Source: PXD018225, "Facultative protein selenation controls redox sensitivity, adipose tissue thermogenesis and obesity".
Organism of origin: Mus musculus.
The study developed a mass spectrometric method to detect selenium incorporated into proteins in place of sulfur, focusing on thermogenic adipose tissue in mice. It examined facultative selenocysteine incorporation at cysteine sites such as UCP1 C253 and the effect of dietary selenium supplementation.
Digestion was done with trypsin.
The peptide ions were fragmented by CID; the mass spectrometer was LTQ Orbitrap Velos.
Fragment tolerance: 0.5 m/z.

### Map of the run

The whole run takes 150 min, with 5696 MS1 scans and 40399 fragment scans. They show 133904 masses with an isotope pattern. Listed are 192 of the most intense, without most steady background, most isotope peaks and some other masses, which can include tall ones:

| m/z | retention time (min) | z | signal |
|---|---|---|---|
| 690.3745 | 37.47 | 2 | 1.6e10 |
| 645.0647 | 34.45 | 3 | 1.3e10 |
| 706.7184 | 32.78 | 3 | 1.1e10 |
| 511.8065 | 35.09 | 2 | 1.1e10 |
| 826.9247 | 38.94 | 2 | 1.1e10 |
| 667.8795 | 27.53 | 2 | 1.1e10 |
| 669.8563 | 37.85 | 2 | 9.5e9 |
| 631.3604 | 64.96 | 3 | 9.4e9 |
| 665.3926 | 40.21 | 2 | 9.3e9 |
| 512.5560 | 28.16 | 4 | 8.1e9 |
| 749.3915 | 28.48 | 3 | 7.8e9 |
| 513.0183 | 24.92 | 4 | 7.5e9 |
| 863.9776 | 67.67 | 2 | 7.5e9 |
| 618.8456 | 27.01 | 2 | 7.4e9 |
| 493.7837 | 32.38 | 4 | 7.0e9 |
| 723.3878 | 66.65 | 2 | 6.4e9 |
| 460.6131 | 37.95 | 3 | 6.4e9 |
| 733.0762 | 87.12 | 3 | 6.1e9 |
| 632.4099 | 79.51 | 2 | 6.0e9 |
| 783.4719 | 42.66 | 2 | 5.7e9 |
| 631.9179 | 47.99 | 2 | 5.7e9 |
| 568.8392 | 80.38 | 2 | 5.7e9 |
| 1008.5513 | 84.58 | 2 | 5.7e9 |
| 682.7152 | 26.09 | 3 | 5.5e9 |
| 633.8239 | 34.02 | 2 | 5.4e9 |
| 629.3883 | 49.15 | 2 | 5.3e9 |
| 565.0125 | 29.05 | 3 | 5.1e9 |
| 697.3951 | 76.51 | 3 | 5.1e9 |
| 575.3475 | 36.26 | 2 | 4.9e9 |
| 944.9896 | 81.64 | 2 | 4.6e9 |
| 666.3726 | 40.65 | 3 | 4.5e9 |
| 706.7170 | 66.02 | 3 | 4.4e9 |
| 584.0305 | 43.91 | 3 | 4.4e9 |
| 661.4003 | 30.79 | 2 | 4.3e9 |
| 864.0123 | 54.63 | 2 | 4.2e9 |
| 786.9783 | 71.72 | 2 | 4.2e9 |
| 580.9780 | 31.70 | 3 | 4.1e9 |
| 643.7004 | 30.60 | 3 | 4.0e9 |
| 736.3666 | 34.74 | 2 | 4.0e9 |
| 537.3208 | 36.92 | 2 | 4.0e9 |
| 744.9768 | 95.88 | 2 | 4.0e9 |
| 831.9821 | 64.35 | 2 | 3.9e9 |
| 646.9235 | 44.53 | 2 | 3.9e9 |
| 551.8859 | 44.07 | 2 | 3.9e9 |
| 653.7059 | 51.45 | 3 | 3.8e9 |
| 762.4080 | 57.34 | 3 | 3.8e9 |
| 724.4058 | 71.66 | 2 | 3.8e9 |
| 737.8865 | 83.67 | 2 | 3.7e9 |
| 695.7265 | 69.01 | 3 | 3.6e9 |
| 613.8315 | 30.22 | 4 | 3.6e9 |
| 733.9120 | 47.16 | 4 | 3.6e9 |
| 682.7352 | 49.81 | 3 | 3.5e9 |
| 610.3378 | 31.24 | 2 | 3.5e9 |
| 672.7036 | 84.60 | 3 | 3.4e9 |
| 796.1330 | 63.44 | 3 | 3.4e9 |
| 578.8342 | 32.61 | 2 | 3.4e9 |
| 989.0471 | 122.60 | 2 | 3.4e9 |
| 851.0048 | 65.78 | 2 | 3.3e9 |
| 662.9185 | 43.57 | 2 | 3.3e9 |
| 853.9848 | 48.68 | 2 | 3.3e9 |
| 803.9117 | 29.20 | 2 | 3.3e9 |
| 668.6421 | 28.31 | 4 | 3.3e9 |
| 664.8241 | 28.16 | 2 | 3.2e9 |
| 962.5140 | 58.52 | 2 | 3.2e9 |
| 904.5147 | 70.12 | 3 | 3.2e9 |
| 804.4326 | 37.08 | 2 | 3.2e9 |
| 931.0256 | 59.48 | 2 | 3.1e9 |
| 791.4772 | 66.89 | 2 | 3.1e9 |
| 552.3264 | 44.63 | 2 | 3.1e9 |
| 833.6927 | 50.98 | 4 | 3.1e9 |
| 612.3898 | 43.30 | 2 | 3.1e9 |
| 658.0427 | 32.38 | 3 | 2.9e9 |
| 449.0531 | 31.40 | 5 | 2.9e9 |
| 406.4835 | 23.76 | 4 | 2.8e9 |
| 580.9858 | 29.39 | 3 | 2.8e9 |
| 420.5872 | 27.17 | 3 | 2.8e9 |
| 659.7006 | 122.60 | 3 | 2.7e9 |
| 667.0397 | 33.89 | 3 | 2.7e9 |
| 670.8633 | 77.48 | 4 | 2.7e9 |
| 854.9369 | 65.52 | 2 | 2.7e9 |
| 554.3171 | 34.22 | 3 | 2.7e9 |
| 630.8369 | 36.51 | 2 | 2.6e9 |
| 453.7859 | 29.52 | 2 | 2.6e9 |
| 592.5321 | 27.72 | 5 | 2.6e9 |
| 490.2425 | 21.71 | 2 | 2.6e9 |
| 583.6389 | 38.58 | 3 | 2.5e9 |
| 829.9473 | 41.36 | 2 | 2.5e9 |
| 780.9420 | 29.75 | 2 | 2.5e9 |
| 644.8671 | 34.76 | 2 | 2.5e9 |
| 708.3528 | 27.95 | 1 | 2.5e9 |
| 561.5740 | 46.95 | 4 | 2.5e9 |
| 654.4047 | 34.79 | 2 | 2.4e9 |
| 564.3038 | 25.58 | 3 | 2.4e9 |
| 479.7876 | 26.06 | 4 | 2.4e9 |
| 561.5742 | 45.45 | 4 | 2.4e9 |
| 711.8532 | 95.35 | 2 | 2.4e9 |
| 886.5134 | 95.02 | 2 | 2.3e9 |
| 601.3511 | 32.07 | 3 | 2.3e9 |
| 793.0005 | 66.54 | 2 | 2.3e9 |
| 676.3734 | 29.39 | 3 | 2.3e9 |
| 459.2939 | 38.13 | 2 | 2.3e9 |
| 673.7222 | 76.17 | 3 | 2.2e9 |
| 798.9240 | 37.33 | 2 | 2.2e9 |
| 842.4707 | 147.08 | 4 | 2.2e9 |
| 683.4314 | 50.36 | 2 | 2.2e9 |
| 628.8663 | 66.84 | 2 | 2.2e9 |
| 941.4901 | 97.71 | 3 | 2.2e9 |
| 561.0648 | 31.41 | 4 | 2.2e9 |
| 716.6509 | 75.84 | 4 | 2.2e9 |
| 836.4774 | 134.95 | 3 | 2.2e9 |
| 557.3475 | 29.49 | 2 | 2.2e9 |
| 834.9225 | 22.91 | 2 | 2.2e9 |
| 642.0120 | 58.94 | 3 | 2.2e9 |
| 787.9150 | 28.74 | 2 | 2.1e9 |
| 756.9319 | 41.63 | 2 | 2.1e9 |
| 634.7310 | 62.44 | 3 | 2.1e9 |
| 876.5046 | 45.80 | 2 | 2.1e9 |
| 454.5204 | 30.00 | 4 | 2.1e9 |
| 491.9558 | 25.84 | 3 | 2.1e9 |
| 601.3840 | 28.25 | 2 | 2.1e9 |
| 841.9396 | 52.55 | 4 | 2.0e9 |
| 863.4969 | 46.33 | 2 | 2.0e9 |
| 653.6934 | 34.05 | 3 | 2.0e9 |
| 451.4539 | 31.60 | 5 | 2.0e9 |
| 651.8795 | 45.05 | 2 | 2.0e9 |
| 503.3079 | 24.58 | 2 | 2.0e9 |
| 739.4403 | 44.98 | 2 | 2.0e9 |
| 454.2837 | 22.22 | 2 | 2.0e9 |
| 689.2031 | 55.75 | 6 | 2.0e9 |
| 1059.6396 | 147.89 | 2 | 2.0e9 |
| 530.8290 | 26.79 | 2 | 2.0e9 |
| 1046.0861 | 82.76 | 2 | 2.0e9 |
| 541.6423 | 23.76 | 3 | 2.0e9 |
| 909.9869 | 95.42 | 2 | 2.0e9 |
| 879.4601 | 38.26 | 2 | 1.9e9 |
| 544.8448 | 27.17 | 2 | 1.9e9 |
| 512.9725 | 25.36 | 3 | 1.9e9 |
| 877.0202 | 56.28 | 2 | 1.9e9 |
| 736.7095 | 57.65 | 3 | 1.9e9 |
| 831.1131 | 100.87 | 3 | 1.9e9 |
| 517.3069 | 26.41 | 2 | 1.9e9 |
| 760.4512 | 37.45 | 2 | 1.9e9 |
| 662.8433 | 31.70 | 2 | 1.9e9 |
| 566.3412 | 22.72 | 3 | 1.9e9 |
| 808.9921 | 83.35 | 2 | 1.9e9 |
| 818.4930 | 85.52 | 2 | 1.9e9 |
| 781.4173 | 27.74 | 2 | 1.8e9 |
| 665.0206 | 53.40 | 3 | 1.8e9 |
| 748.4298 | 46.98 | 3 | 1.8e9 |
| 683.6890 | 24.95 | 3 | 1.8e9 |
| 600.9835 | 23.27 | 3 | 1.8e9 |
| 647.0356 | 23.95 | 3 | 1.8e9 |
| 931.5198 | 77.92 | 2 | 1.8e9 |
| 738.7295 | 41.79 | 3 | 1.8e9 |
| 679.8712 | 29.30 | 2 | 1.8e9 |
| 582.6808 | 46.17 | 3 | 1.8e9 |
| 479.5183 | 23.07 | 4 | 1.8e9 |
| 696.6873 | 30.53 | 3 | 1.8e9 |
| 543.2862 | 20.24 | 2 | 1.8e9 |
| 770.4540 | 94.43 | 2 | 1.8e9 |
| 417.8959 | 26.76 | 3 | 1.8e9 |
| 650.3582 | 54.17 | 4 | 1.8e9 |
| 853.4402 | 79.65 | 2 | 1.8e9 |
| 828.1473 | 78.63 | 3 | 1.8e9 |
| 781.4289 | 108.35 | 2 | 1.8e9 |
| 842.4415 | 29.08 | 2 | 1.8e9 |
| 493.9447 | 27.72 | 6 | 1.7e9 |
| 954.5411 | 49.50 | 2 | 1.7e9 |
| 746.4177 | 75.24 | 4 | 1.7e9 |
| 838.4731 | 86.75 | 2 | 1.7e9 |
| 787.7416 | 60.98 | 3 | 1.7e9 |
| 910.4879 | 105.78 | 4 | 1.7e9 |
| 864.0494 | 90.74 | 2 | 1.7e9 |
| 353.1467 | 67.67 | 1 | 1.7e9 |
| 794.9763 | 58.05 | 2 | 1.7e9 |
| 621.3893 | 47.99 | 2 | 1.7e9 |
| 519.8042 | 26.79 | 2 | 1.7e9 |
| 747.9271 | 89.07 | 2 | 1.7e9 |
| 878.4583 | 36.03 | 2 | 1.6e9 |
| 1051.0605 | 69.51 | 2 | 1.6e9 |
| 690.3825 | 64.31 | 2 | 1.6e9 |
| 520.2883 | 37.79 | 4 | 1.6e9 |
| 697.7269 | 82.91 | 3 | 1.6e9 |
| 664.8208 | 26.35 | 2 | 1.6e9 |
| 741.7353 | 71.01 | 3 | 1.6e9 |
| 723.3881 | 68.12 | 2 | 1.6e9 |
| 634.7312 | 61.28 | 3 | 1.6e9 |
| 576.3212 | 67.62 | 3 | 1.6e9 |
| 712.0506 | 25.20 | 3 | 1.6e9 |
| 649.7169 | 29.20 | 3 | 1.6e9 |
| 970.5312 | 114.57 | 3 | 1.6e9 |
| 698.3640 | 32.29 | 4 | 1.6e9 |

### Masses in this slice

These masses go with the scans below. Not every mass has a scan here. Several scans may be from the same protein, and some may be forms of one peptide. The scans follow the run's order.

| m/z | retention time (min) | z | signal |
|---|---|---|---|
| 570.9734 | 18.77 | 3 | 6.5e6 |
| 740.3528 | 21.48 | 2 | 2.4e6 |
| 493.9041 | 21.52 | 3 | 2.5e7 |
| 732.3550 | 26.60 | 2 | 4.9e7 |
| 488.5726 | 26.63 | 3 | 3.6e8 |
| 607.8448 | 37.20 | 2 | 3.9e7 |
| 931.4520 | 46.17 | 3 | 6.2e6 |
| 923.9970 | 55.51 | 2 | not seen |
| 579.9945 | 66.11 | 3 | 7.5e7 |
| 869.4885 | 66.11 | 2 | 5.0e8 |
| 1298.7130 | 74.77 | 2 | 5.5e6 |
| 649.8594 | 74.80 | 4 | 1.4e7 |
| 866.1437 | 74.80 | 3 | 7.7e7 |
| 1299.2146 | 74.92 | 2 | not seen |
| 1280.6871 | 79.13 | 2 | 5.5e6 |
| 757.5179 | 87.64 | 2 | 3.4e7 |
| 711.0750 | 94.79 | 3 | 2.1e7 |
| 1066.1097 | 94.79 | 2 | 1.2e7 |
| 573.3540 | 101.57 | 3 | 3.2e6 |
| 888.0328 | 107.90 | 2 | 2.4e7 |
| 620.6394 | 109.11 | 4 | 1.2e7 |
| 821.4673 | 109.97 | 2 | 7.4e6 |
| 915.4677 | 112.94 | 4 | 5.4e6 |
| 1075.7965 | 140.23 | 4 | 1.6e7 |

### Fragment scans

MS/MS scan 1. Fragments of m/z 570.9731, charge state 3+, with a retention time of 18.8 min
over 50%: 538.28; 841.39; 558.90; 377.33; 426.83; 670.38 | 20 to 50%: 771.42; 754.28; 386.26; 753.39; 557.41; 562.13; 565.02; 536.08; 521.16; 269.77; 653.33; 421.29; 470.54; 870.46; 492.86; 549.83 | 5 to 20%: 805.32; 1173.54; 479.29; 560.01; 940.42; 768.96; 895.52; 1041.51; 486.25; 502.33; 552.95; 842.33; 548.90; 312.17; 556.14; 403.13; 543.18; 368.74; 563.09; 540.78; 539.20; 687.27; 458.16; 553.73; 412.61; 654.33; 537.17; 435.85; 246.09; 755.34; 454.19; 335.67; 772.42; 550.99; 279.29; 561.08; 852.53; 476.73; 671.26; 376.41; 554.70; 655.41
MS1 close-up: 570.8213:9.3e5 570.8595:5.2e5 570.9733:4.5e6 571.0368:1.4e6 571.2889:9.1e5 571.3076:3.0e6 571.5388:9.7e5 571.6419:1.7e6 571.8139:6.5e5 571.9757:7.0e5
Peak identities: {"312.17": "y2 +HR", "538.28": "y4 +PE", "269.77": "y4++", "754.28": "y6 +TD", "841.39": "y7 +S", "421.29": "y7++", "940.42": "y8 +V", "1041.51": "y9 +T", "486.25": "b2 +[+229.1629]-QQ", "557.41": "b3 +A", "279.29": "b3++", "670.38": "b4 +L", "335.67": "b4++", "771.42": "b5 +T", "870.46": "b6 +V", "435.85": "b6++", "479.29": "b7++ +S", "1173.54": "b9 +TD", "768.96": "b12++ +PEH", "368.74": "y6-H2O++", "753.39": "b5-H2O", "852.53": "b6-H2O", "426.83": "b6-H2O++", "470.54": "b7-H2O++ or y8++", "653.33": "y5 or b4-NH3", "565.02": "precursor-H2O+++", "539.20": "y4 13C", "671.26": "b4 13C", "755.34": "y6 13C", "772.42": "b5 13C", "842.33": "y7 13C"}
ID: [+229.1629]-QQALTVSTDPEHR
Est. probability: 0.99
Could also be: none in contention
From: Coatomer subunit beta' (Copb2, O55029)

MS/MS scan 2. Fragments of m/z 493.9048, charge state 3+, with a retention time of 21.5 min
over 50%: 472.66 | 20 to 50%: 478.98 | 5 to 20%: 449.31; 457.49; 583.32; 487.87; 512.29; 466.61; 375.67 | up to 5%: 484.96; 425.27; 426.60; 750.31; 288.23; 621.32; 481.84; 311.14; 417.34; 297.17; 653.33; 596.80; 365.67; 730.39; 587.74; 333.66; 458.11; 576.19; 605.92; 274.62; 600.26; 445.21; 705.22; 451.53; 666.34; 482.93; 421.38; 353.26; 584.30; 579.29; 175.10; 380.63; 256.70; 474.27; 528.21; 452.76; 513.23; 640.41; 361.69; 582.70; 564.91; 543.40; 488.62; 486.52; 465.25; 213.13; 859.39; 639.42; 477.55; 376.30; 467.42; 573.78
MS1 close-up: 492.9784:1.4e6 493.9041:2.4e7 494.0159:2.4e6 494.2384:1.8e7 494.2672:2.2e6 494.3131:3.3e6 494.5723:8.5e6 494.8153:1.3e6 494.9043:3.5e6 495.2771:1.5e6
Peak identities: {"288.23": "y2 +LR", "425.27": "y3 +H", "512.29": "y4 +S", "583.32": "y5 +A", "730.39": "y6 +M[+15.9949]", "365.67": "y6++", "458.11": "b1 +[+229.1629]-C[+125.0477]", "621.32": "b2 +Y", "750.31": "b3 +E", "449.31": "b4++ +M[+15.9949]", "596.80": "b7++ +ASH", "653.33": "b8++ +L", "587.74": "b7-H2O++", "487.87": "precursor-H2O+++", "513.23": "y4 13C", "584.30": "y5 13C"}
ID: [+229.1629]-C[+125.0477]YEM[+15.9949]ASHLR
Est. probability: 0.99
Could also be: none in contention
From: Profilin-1 (Pfn1, P62962)

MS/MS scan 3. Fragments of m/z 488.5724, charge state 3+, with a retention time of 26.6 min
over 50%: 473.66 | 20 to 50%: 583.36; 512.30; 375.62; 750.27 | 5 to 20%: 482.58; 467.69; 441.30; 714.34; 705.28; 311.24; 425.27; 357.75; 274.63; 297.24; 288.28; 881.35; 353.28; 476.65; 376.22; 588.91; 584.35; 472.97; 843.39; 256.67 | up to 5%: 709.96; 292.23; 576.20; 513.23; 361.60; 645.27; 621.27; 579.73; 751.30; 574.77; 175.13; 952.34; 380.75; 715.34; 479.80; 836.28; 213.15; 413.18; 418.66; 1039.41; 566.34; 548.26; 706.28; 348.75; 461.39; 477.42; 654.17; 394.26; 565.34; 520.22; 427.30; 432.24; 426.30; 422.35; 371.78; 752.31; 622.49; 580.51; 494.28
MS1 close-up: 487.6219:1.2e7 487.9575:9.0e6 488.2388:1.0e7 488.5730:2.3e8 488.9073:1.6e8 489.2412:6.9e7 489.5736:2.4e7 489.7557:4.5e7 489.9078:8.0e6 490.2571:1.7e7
Against scan 2, the neutral mass is about 16.00 Da lighter. Recurring here: scan 2's b2, b3, y2, y3, y4 and y5. Moved by the same mass, divided by the ion's charge: scan 2's b4++ to 441.30, b7++ to 588.91, b8++ to 645.27, y6 to 714.34, y6++ to 357.75.
Peak identities: {"175.13": "y1 +R", "288.28": "y2 +L", "425.27": "y3 +H", "213.15": "y3++", "512.30": "y4 +S", "256.67": "y4++", "583.36": "y5 +A", "292.23": "y5++", "714.34": "y6 +M", "357.75": "y6++", "843.39": "y7 +E", "621.27": "b2 +[+229.1629]-C[+125.0477]Y", "311.24": "b2++", "750.27": "b3 +E", "375.62": "b3++", "881.35": "b4 +M", "441.30": "b4++", "952.34": "b5 +A", "476.65": "b5++", "1039.41": "b6 +S", "588.91": "b7++ +H", "645.27": "b8++ +L", "566.34": "y5-NH3", "467.69": "b5-H2O++", "579.73": "b7-H2O++", "482.58": "precursor-H2O+++", "426.30": "y3 13C", "513.23": "y4 13C", "584.35": "y5 13C", "715.34": "y6 13C", "751.30": "b3 13C"}
ID: [+229.1629]-C[+125.0477]YEMASHLR
Est. probability: 0.99
Could also be: none in contention
From: Profilin-1 (Pfn1, P62962)

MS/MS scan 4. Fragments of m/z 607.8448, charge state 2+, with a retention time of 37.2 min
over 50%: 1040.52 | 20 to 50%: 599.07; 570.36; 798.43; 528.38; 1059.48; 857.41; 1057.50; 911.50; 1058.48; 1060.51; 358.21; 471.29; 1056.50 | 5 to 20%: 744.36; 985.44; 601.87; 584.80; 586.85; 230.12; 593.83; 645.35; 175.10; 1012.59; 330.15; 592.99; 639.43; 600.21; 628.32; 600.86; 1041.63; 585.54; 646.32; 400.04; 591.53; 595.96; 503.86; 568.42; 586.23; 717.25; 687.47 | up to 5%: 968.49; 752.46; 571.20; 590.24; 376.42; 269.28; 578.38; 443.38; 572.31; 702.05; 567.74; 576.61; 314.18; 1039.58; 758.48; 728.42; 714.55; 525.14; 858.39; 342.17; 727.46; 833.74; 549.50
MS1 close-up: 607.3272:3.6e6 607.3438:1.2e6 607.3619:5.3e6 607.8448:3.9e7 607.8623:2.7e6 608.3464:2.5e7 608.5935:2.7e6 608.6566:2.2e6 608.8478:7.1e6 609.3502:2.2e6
Peak identities: {"175.10": "y1 +R", "645.35": "y4 +C[+125.0477]LE", "744.36": "y5 +V", "857.41": "y6 +L", "358.21": "b1 +[+229.1629]-Q", "471.29": "b2 +L", "570.36": "b3 +V", "798.43": "b4 +C[+125.0477]", "911.50": "b5 +L", "1040.52": "b6 +E", "628.32": "y4-NH3", "330.15": "a1", "443.38": "a2", "1012.59": "a6", "599.07": "precursor-H2O++", "571.20": "b3 13C", "646.32": "y4 13C", "858.39": "y6 13C", "1041.63": "b6 13C"}
ID: [+229.1629]-QLVC[+125.0477]LER
Est. probability: 0.50
Could also be: [+229.1629]-QIVC[+125.0477]IER (prob. 0.50)
I/L variants: identical fragment masses.
From: DNA repair-scaffolding protein (Spidr, Q8BGX7)

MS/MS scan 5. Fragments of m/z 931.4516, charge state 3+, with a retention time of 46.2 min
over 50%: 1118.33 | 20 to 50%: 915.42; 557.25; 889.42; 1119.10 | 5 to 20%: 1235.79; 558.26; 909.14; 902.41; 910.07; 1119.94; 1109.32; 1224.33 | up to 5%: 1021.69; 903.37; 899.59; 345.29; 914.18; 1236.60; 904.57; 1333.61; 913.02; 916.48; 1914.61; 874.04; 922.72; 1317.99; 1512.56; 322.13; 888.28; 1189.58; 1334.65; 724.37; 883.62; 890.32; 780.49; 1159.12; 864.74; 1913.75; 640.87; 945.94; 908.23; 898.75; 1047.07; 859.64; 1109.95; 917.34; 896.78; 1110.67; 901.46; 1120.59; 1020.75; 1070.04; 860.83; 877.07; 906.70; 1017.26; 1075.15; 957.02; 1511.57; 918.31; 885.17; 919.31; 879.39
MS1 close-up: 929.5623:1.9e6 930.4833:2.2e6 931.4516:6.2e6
Peak identities: {"322.13": "y2 +FR", "902.41": "y7", "1017.26": "y8 +D", "1511.57": "y12", "1118.33": "y17++", "1224.33": "y19++ +PD", "345.29": "b1 +[+229.1629]-D", "557.25": "b3 +PD", "640.87": "b8++", "888.28": "b12++", "1235.79": "b18++", "558.26": "b3 13C", "903.37": "y7 13C"}
ID: [+229.1629]-DPDPPGK[+229.1629]DFSPYDYSQSDFR isolated at M+1
Est. probability: 0.85
Could also be: none in contention
From: Exosome complex component 10 (Exosc10, P56960)

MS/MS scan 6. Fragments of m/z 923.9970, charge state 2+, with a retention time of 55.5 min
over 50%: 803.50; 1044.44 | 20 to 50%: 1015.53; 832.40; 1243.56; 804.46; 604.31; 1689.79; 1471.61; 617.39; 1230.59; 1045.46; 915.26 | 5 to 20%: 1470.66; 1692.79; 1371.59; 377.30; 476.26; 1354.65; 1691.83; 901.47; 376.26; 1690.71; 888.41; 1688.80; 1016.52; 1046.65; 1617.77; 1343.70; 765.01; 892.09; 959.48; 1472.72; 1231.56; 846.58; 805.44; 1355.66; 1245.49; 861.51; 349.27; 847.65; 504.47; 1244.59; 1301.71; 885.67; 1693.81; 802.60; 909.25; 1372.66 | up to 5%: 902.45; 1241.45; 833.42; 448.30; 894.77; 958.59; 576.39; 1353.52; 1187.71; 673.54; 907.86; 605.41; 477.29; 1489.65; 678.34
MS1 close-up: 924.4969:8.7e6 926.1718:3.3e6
Peak identities: {"376.26": "y1 +K[+229.1629]", "504.47": "y2 +Q", "617.39": "y3 +L", "803.50": "y5 +GE", "1015.53": "y7 +PD", "1243.56": "y8 +C[+125.0477]", "1371.59": "y9 +Q", "1470.66": "y10 +V", "377.30": "b1 +[+229.1629]-F", "476.26": "b2 +V", "604.31": "b3 +Q", "832.40": "b4 +C[+125.0477]", "1044.44": "b6 +PD", "1230.59": "b8 +GE", "1343.70": "b9 +L", "1471.61": "b10 +Q", "1354.65": "y9-NH3", "349.27": "a1", "448.30": "a2", "576.39": "a3", "901.47": "y6-NH3 or a5", "915.26": "precursor-H2O++", "477.29": "b2 13C", "605.41": "b3 13C", "804.46": "y5 13C", "833.42": "b4 13C", "1016.52": "y7 13C", "1045.46": "b6 13C", "1231.56": "b8 13C", "1244.59": "y8 13C", "1355.66": "y9-NH3 13C", "1372.66": "y9 13C", "1472.72": "b10 13C"}
ID: [+229.1629]-FVQC[+125.0477]PDGELQK[+229.1629]
Est. probability: 0.99
Could also be: none in contention
From: RuvB-like 2 (Ruvbl2, Q9WTM5)

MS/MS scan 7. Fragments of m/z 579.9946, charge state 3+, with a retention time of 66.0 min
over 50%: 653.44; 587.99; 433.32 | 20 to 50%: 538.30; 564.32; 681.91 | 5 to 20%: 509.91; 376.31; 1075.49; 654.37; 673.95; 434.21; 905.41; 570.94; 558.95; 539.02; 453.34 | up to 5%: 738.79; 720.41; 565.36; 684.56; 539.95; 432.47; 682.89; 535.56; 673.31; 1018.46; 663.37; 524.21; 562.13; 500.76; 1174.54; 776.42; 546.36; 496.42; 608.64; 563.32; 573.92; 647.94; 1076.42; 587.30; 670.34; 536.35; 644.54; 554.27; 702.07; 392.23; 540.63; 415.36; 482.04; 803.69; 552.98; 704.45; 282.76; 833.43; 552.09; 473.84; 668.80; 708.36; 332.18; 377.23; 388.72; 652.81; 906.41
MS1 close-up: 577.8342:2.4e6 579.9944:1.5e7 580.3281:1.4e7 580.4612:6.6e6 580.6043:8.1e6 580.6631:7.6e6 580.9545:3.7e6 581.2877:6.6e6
Peak identities: {"376.31": "y1 +K[+229.1629]", "433.32": "y2 +G", "564.32": "y3 +M", "663.37": "y4 +V", "720.41": "y5 +G", "563.32": "b3 +[+229.1629]-GFE", "776.42": "b5 +NV", "905.41": "b6 +E", "453.34": "b6++", "1018.46": "b7 +L", "509.91": "b7++", "1075.49": "b8 +G", "538.30": "b8++", "1174.54": "b9 +V", "587.99": "b9++", "653.44": "b10++ +M", "681.91": "b11++ +G", "546.36": "y3-H2O", "500.76": "b7-H2O++", "377.23": "y1 13C", "565.36": "y3 13C", "906.41": "b6 13C", "1076.42": "b8 13C"}
ID: [+229.1629]-GFENVELGVMGK[+229.1629]
Est. probability: 0.99
Could also be: none in contention
From: Protein FAM177A1 (Fam177a1, Q8BR63)

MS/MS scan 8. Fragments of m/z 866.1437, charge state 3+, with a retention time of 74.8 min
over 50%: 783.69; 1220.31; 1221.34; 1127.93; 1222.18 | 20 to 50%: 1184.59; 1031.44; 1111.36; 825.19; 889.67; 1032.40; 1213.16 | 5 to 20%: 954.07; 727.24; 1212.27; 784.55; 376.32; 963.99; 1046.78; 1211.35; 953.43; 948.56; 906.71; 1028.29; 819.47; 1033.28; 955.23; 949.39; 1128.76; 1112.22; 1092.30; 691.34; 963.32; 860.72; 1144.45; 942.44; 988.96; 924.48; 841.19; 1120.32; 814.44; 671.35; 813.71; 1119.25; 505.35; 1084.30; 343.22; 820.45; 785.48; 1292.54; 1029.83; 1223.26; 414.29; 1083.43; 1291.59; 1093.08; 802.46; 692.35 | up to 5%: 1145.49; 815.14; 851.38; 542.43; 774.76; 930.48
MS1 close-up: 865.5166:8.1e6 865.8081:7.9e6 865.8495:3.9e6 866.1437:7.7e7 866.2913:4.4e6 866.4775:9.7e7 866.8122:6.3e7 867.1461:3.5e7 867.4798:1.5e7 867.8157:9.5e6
Peak identities: {"376.32": "y1 +K[+229.1629]", "505.35": "y2 +E", "691.34": "y3 +W", "819.47": "y4 +Q", "948.56": "y5 +E", "727.24": "y7++ +FK[+229.1629]", "783.69": "y8++ +L", "841.19": "y9++ +D", "906.71": "y10++ +M", "963.99": "y11++ +N", "1028.29": "y12++ +E", "1092.30": "y13++ +Q", "1127.93": "y14++ +A", "343.22": "b1 +[+229.1629]-L", "414.29": "b2 +A", "542.43": "b3 +Q", "671.35": "b4 +E", "1031.44": "b7 +NMD", "1144.45": "b8 +L", "1291.59": "b9 +F", "825.19": "b10++ +K[+229.1629]", "889.67": "b11++ +E", "953.43": "b12++ +Q", "1046.78": "b13++ +W", "1111.36": "b14++ +E", "802.46": "y4-NH3", "930.48": "y5-H2O", "820.45": "y4 13C", "1032.40": "b7 13C", "1145.49": "b8 13C"}
ID: [+229.1629]-LAQENMDLFK[+229.1629]EQWEK[+229.1629]
Est. probability: 0.99
Could also be: none in contention
From: Catenin alpha-1 (Ctnna1, P26231)

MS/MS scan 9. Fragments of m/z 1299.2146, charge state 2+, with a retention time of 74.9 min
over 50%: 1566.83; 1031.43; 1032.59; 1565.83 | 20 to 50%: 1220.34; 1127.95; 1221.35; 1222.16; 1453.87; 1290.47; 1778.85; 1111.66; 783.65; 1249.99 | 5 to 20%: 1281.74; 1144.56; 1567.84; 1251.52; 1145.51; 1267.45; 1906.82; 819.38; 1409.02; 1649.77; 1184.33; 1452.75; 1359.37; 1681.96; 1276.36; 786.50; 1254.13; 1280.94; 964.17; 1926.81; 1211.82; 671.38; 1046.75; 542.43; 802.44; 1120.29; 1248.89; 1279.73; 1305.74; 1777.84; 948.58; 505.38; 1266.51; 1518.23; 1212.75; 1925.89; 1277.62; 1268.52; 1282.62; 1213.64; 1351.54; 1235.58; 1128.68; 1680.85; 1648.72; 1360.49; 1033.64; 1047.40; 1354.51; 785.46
Peak identities: {"505.38": "y2 +EK[+229.1629]", "819.38": "y4 +QW", "948.58": "y5 +E", "1305.74": "y6 +K[+229.1629]", "1452.75": "y7 +F", "1565.83": "y8 +L", "783.65": "y8++", "1680.85": "y9 +D", "1925.89": "y11 +NM", "1127.95": "y14++ +AQE", "542.43": "b3 +[+229.1629]-LAQ", "671.38": "b4 +E", "785.46": "b5 +N", "1031.43": "b7 +MD", "1144.56": "b8 +L", "1648.72": "b10 +FK[+229.1629]", "1777.84": "b11 +E", "802.44": "y4-NH3", "1145.51": "b8 13C", "1926.81": "y11 13C"}
ID: [+229.1629]-LAQENMDLFK[+229.1629]EQWEK[+229.1629] isolated at M+1
Est. probability: 0.99
Could also be: none in contention
From: Catenin alpha-1 (Ctnna1, P26231)

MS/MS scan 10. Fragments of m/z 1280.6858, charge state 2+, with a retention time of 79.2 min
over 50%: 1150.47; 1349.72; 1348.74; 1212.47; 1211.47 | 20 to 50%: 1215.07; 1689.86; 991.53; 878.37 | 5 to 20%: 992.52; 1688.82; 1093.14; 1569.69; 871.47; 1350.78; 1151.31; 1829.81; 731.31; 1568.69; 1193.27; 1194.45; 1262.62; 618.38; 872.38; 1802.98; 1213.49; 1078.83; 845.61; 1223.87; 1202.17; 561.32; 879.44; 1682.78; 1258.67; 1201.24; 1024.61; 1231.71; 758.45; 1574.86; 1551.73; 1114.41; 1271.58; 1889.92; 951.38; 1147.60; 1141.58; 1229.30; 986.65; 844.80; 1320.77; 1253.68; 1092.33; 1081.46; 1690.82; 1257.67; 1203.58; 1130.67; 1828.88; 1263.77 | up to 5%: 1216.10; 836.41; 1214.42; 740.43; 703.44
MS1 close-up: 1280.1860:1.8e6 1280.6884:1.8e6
Peak identities: {"871.47": "y8", "1114.41": "y11 +GAD", "1211.47": "y12 +P", "1568.69": "y13 +K[+229.1629]", "1828.88": "y15 +FI", "561.32": "b3 +[+229.1629]-AME", "618.38": "b4 +G", "731.31": "b5 +I", "878.37": "b6 +F", "991.53": "b7 +I", "1348.74": "b8 +K[+229.1629]", "1688.82": "b12", "1150.47": "b18++", "1215.07": "b19++ +E", "1551.73": "y13-NH3", "703.44": "a5", "1320.77": "a8", "872.38": "y8 13C", "879.44": "b6 13C", "1349.72": "b8 13C"}
ID: [+229.1629]-AMEGIFIK[+229.1629]PGADLSTGHDEL isolated at M+1
Est. probability: 0.99
Could also be: none in contention
From: Stromal cell-derived factor 2-like protein 1 (Sdf2l1, Q9ESP1)

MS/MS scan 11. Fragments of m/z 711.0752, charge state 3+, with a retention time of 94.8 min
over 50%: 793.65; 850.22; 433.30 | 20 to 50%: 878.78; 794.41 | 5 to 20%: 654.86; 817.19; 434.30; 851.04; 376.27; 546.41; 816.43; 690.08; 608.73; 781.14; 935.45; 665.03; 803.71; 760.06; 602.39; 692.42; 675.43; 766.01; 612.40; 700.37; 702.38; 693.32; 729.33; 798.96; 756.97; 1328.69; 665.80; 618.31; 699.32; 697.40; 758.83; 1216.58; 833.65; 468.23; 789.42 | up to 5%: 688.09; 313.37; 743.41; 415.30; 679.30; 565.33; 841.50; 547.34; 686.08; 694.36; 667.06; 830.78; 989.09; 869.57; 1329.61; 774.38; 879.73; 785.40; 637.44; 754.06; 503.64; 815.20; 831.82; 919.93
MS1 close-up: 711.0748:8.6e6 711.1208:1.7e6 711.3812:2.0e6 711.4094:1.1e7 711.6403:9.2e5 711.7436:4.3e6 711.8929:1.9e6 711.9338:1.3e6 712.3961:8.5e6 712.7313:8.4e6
Peak identities: {"376.27": "y1 +K[+229.1629]", "433.30": "y2 +G", "546.41": "y3 +L", "675.43": "y4 +E", "758.83": "y12++", "702.38": "b6", "789.42": "b7 +S", "608.73": "b11++", "1328.69": "b12 +L", "665.03": "b12++", "793.65": "b14++ +QE", "850.22": "b15++ +L", "878.78": "b16++ or y15-H2O++", "434.30": "y2 13C", "547.34": "y3 13C", "1329.61": "b12 13C"}
ID: [+229.1629]-AGGLSSSPSEILQELGK[+229.1629]
Est. probability: 0.99
Could also be: none in contention
From: Glutaminase kidney isoform, mitochondrial (Gls, D3Z7P3)

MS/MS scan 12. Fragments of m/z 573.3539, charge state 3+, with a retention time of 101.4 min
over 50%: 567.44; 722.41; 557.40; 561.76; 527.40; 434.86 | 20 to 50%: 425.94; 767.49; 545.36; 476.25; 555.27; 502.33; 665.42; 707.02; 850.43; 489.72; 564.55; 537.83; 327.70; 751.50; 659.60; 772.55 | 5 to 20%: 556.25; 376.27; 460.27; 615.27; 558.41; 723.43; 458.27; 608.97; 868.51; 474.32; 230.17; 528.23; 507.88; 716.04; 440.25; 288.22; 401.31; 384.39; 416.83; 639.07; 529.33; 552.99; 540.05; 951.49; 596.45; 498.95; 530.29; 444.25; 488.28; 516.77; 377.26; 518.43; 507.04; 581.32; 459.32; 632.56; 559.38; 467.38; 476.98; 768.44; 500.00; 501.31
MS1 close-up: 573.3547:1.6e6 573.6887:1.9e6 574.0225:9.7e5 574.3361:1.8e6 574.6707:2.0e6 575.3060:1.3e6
Peak identities: {"288.22": "y2 +LR", "401.31": "y3 +I", "502.33": "y4 +T", "665.42": "y5 +Y", "722.41": "y6 +G", "850.43": "y7 +Q", "425.94": "y7++", "951.49": "y8 +T", "476.25": "y8++", "581.32": "y10++ +PL", "444.25": "b2 +[+229.1629]-IT", "557.40": "b3 +I", "767.49": "b5 +PL", "868.51": "b6 +T", "434.86": "b6++", "498.95": "b7++ +Q", "527.40": "b8++ +G", "608.97": "b9++ +Y", "659.60": "b10++ +T", "716.04": "b11++ +I", "772.55": "b12++ +L", "518.43": "b8-H2O++", "707.02": "b11-H2O++", "567.44": "precursor-H2O+++", "558.41": "b3 13C", "723.43": "y6 13C", "768.44": "b5 13C"}
ID: [+229.1629]-ITIPLTQGYTILR
Est. probability: 0.99
Could also be: none in contention
From: Beta-galactosidase-1-like protein 2 (Glb1l2, Q3UPY5)

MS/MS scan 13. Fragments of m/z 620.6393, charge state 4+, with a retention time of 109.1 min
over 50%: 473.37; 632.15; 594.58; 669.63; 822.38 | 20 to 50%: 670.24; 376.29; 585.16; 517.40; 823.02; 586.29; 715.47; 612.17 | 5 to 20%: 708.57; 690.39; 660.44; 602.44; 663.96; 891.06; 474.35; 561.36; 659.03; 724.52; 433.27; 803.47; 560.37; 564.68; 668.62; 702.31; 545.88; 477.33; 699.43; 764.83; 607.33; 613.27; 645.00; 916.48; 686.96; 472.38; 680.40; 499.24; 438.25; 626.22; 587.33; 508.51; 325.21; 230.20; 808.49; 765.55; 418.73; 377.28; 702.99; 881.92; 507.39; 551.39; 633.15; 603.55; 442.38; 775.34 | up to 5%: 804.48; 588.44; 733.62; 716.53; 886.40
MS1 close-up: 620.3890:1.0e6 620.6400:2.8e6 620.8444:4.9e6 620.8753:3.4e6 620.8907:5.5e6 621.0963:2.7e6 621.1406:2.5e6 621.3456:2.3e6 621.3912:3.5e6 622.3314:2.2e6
Peak identities: {"376.29": "y1 +K[+229.1629]", "473.37": "y2 +P", "699.43": "y4 +LI", "602.44": "b7++", "659.03": "b8++ +L", "708.57": "b9++ +V", "764.83": "b10++ +I", "822.38": "b11++ +D", "891.06": "b12++ +H", "594.58": "b12+++", "632.15": "b13+++ +L", "702.31": "b15+++ +IP", "377.28": "y1 13C", "474.35": "y2 13C"}
ID: [+229.1629]-GVPSK[+229.1629]FELVIDHLIPK[+229.1629]
Est. probability: 0.99
Could also be: none in contention
From: HEAT repeat-containing protein 1 (Heatr1, G3X9B1)

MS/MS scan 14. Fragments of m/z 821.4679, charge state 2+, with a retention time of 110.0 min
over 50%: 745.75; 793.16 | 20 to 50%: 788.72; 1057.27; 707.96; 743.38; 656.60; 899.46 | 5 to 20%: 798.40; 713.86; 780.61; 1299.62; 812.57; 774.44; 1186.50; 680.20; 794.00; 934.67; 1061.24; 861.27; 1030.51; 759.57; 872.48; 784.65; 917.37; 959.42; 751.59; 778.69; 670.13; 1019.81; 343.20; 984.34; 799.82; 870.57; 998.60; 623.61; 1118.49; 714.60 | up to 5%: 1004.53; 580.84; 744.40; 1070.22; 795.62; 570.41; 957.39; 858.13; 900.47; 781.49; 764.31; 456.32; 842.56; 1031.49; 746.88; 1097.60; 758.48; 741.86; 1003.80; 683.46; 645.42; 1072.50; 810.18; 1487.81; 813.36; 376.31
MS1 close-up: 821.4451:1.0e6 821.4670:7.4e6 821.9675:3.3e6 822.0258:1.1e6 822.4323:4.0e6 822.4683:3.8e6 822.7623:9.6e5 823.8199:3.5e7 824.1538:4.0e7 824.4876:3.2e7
Peak identities: {"743.38": "y6", "959.42": "y8 +TD", "1072.50": "y9 +I", "1186.50": "y10 +N", "1299.62": "y11 +L", "343.20": "b1 +[+229.1629]-I", "456.32": "b2 +L", "570.41": "b3 +N", "683.46": "b4 +I", "899.46": "b6 +TD", "998.60": "b7 +V", "1097.60": "b8 +V", "812.57": "precursor-H2O++", "744.40": "y6 13C", "900.47": "b6 13C"}
ID: [+229.1629]-ILNITDVVAAC[+125.0477]R
Est. probability: 0.90
Could also be: none in contention
From: Nipped-B-like protein (Nipbl, Q6KCD5)

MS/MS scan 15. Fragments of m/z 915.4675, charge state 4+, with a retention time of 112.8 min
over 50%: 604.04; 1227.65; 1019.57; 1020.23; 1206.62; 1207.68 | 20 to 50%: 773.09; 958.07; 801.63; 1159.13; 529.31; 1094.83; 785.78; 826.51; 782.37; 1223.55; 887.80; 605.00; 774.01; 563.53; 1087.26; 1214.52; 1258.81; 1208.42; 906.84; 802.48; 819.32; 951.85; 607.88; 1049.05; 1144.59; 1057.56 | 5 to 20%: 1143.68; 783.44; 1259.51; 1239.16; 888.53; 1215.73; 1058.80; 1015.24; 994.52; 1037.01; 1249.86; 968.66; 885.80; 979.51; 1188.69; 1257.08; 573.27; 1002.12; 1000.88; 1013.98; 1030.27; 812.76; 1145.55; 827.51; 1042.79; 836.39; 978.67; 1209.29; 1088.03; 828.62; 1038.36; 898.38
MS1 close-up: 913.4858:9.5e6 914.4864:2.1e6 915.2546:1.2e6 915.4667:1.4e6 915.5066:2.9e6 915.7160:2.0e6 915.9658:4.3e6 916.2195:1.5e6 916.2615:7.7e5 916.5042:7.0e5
Peak identities: {"826.51": "y7", "1206.62": "y11", "604.04": "y11++", "773.09": "y15++", "801.63": "y16++ +G", "1037.01": "y20++", "1223.55": "y23++ +EED", "1258.81": "y24++ +A", "529.31": "b3 +[+229.1629]-GLE", "782.37": "b6 +PGV", "1143.68": "b9 +FTL", "1049.05": "b18-H2O++", "783.44": "b6 13C", "827.51": "y7 13C", "1207.68": "y11 13C"}
ID: [+229.1629]-GLEPGVFTLAEEDDEPEGPPGSPGPEPQTVLLR
Est. probability: 0.90
Could also be: none in contention
From: Anoctamin-8 (Ano8, Q6PB70)

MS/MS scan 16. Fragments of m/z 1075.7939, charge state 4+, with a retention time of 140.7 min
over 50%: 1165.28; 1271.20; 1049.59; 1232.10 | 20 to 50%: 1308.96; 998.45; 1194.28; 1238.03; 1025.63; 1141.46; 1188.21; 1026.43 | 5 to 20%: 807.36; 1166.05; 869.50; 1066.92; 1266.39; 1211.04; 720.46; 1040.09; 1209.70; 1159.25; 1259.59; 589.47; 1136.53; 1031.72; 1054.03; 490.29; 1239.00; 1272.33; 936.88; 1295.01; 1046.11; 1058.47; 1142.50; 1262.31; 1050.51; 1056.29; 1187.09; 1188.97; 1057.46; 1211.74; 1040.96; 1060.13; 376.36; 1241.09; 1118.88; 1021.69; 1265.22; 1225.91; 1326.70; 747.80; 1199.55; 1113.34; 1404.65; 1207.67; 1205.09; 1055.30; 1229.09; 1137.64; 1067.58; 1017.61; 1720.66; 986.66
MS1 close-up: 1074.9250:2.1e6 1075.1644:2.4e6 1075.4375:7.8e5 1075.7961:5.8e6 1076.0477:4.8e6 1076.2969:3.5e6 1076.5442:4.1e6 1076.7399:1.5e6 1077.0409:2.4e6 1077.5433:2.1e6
Peak identities: {"376.36": "y1 +K[+229.1629]", "490.29": "y2 +N", "589.47": "y3 +V", "720.46": "y4 +M", "807.36": "y5 +S", "1049.59": "y8 +GNA", "1136.53": "y9 +S", "1207.67": "y10 +A", "1404.65": "b21++", "1141.46": "b28+++", "1165.28": "b29+++ +A", "1194.28": "b30+++ +S", "1046.11": "y19-H2O++", "986.66": "b6-H2O", "1031.72": "b24+++ or y8-H2O", "1308.96": "b33+++ or y11", "1050.51": "y8 13C", "1137.64": "y9 13C"}
ID: [+229.1629]-C[+125.0477]QFSLAQEC[+125.0477]LHHAQDYGGLLLLATASGNASMVNK[+229.1629] isolated at M+1
Est. probability: 0.25
Could also be: [+229.1629]-C[+125.0477]QFSLAQ[+0.9840]EC[+125.0477]LHHAQDYGGLLLLATASGNASMVNK[+229.1629] (prob. 0.25); [+229.1629]-C[+125.0477]Q[+0.9840]FSLAQEC[+125.0477]LHHAQDYGGLLLLATASGNASMVNK[+229.1629] (prob. 0.20); [+229.1629]-C[+125.0477]QFSLAQEC[+125.0477]LHHAQ[+0.9840]DYGGLLLLATASGNASMVNK[+229.1629] (prob. 0.10)
From: Coatomer subunit beta' (Copb2, O55029), if the peptide is right

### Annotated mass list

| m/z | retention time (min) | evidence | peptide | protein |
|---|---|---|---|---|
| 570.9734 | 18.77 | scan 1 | [+229.1629]-QQALTVSTDPEHR | Copb2 |
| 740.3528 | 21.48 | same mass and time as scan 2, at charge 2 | [+229.1629]-C[+125.0477]YEM[+15.9949]ASHLR | Pfn1 |
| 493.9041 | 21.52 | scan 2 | [+229.1629]-C[+125.0477]YEM[+15.9949]ASHLR | Pfn1 |
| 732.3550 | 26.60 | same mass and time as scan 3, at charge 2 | [+229.1629]-C[+125.0477]YEMASHLR | Pfn1 |
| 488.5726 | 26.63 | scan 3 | [+229.1629]-C[+125.0477]YEMASHLR | Pfn1 |
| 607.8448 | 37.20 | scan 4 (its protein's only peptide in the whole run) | [+229.1629]-QLVC[+125.0477]LER (I or L uncertain) | Spidr (rests on one peptide) |
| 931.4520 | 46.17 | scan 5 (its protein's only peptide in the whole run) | [+229.1629]-DPDPPGK[+229.1629]DFSPYDYSQSDFR isolated at M+1 | Exosc10 (rests on one peptide) |
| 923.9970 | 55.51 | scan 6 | [+229.1629]-FVQC[+125.0477]PDGELQK[+229.1629] | Ruvbl2 |
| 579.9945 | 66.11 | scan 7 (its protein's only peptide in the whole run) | [+229.1629]-GFENVELGVMGK[+229.1629] | Fam177a1 (rests on one peptide) |
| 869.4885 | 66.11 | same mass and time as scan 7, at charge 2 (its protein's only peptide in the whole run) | [+229.1629]-GFENVELGVMGK[+229.1629] | Fam177a1 (rests on one peptide) |
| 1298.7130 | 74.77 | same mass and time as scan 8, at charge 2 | [+229.1629]-LAQENMDLFK[+229.1629]EQWEK[+229.1629] | Ctnna1 |
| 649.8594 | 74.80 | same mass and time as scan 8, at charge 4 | [+229.1629]-LAQENMDLFK[+229.1629]EQWEK[+229.1629] | Ctnna1 |
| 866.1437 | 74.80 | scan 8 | [+229.1629]-LAQENMDLFK[+229.1629]EQWEK[+229.1629] | Ctnna1 |
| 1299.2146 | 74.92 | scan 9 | [+229.1629]-LAQENMDLFK[+229.1629]EQWEK[+229.1629] isolated at M+1 | Ctnna1 |
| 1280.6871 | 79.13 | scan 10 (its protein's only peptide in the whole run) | [+229.1629]-AMEGIFIK[+229.1629]PGADLSTGHDEL isolated at M+1 | Sdf2l1 (rests on one peptide) |
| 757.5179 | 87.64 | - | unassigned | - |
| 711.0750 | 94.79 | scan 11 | [+229.1629]-AGGLSSSPSEILQELGK[+229.1629] | Gls |
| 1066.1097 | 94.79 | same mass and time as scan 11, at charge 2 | [+229.1629]-AGGLSSSPSEILQELGK[+229.1629] | Gls |
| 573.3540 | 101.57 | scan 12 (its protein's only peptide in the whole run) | [+229.1629]-ITIPLTQGYTILR | Glb1l2 (rests on one peptide) |
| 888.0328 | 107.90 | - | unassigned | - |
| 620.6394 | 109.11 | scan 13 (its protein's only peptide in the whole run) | [+229.1629]-GVPSK[+229.1629]FELVIDHLIPK[+229.1629] | Heatr1 (rests on one peptide) |
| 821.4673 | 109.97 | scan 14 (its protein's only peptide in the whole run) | [+229.1629]-ILNITDVVAAC[+125.0477]R | Nipbl (rests on one peptide) |
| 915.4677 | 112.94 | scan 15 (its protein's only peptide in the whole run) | [+229.1629]-GLEPGVFTLAEEDDEPEGPPGSPGPEPQTVLLR | Ano8 (rests on one peptide) |
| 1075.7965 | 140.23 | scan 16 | [+229.1629]-C[+125.0477]QFSLAQEC[+125.0477]LHHAQDYGGLLLLATASGNASMVNK[+229.1629] isolated at M+1 (only a guess) | Copb2, if the peptide is right |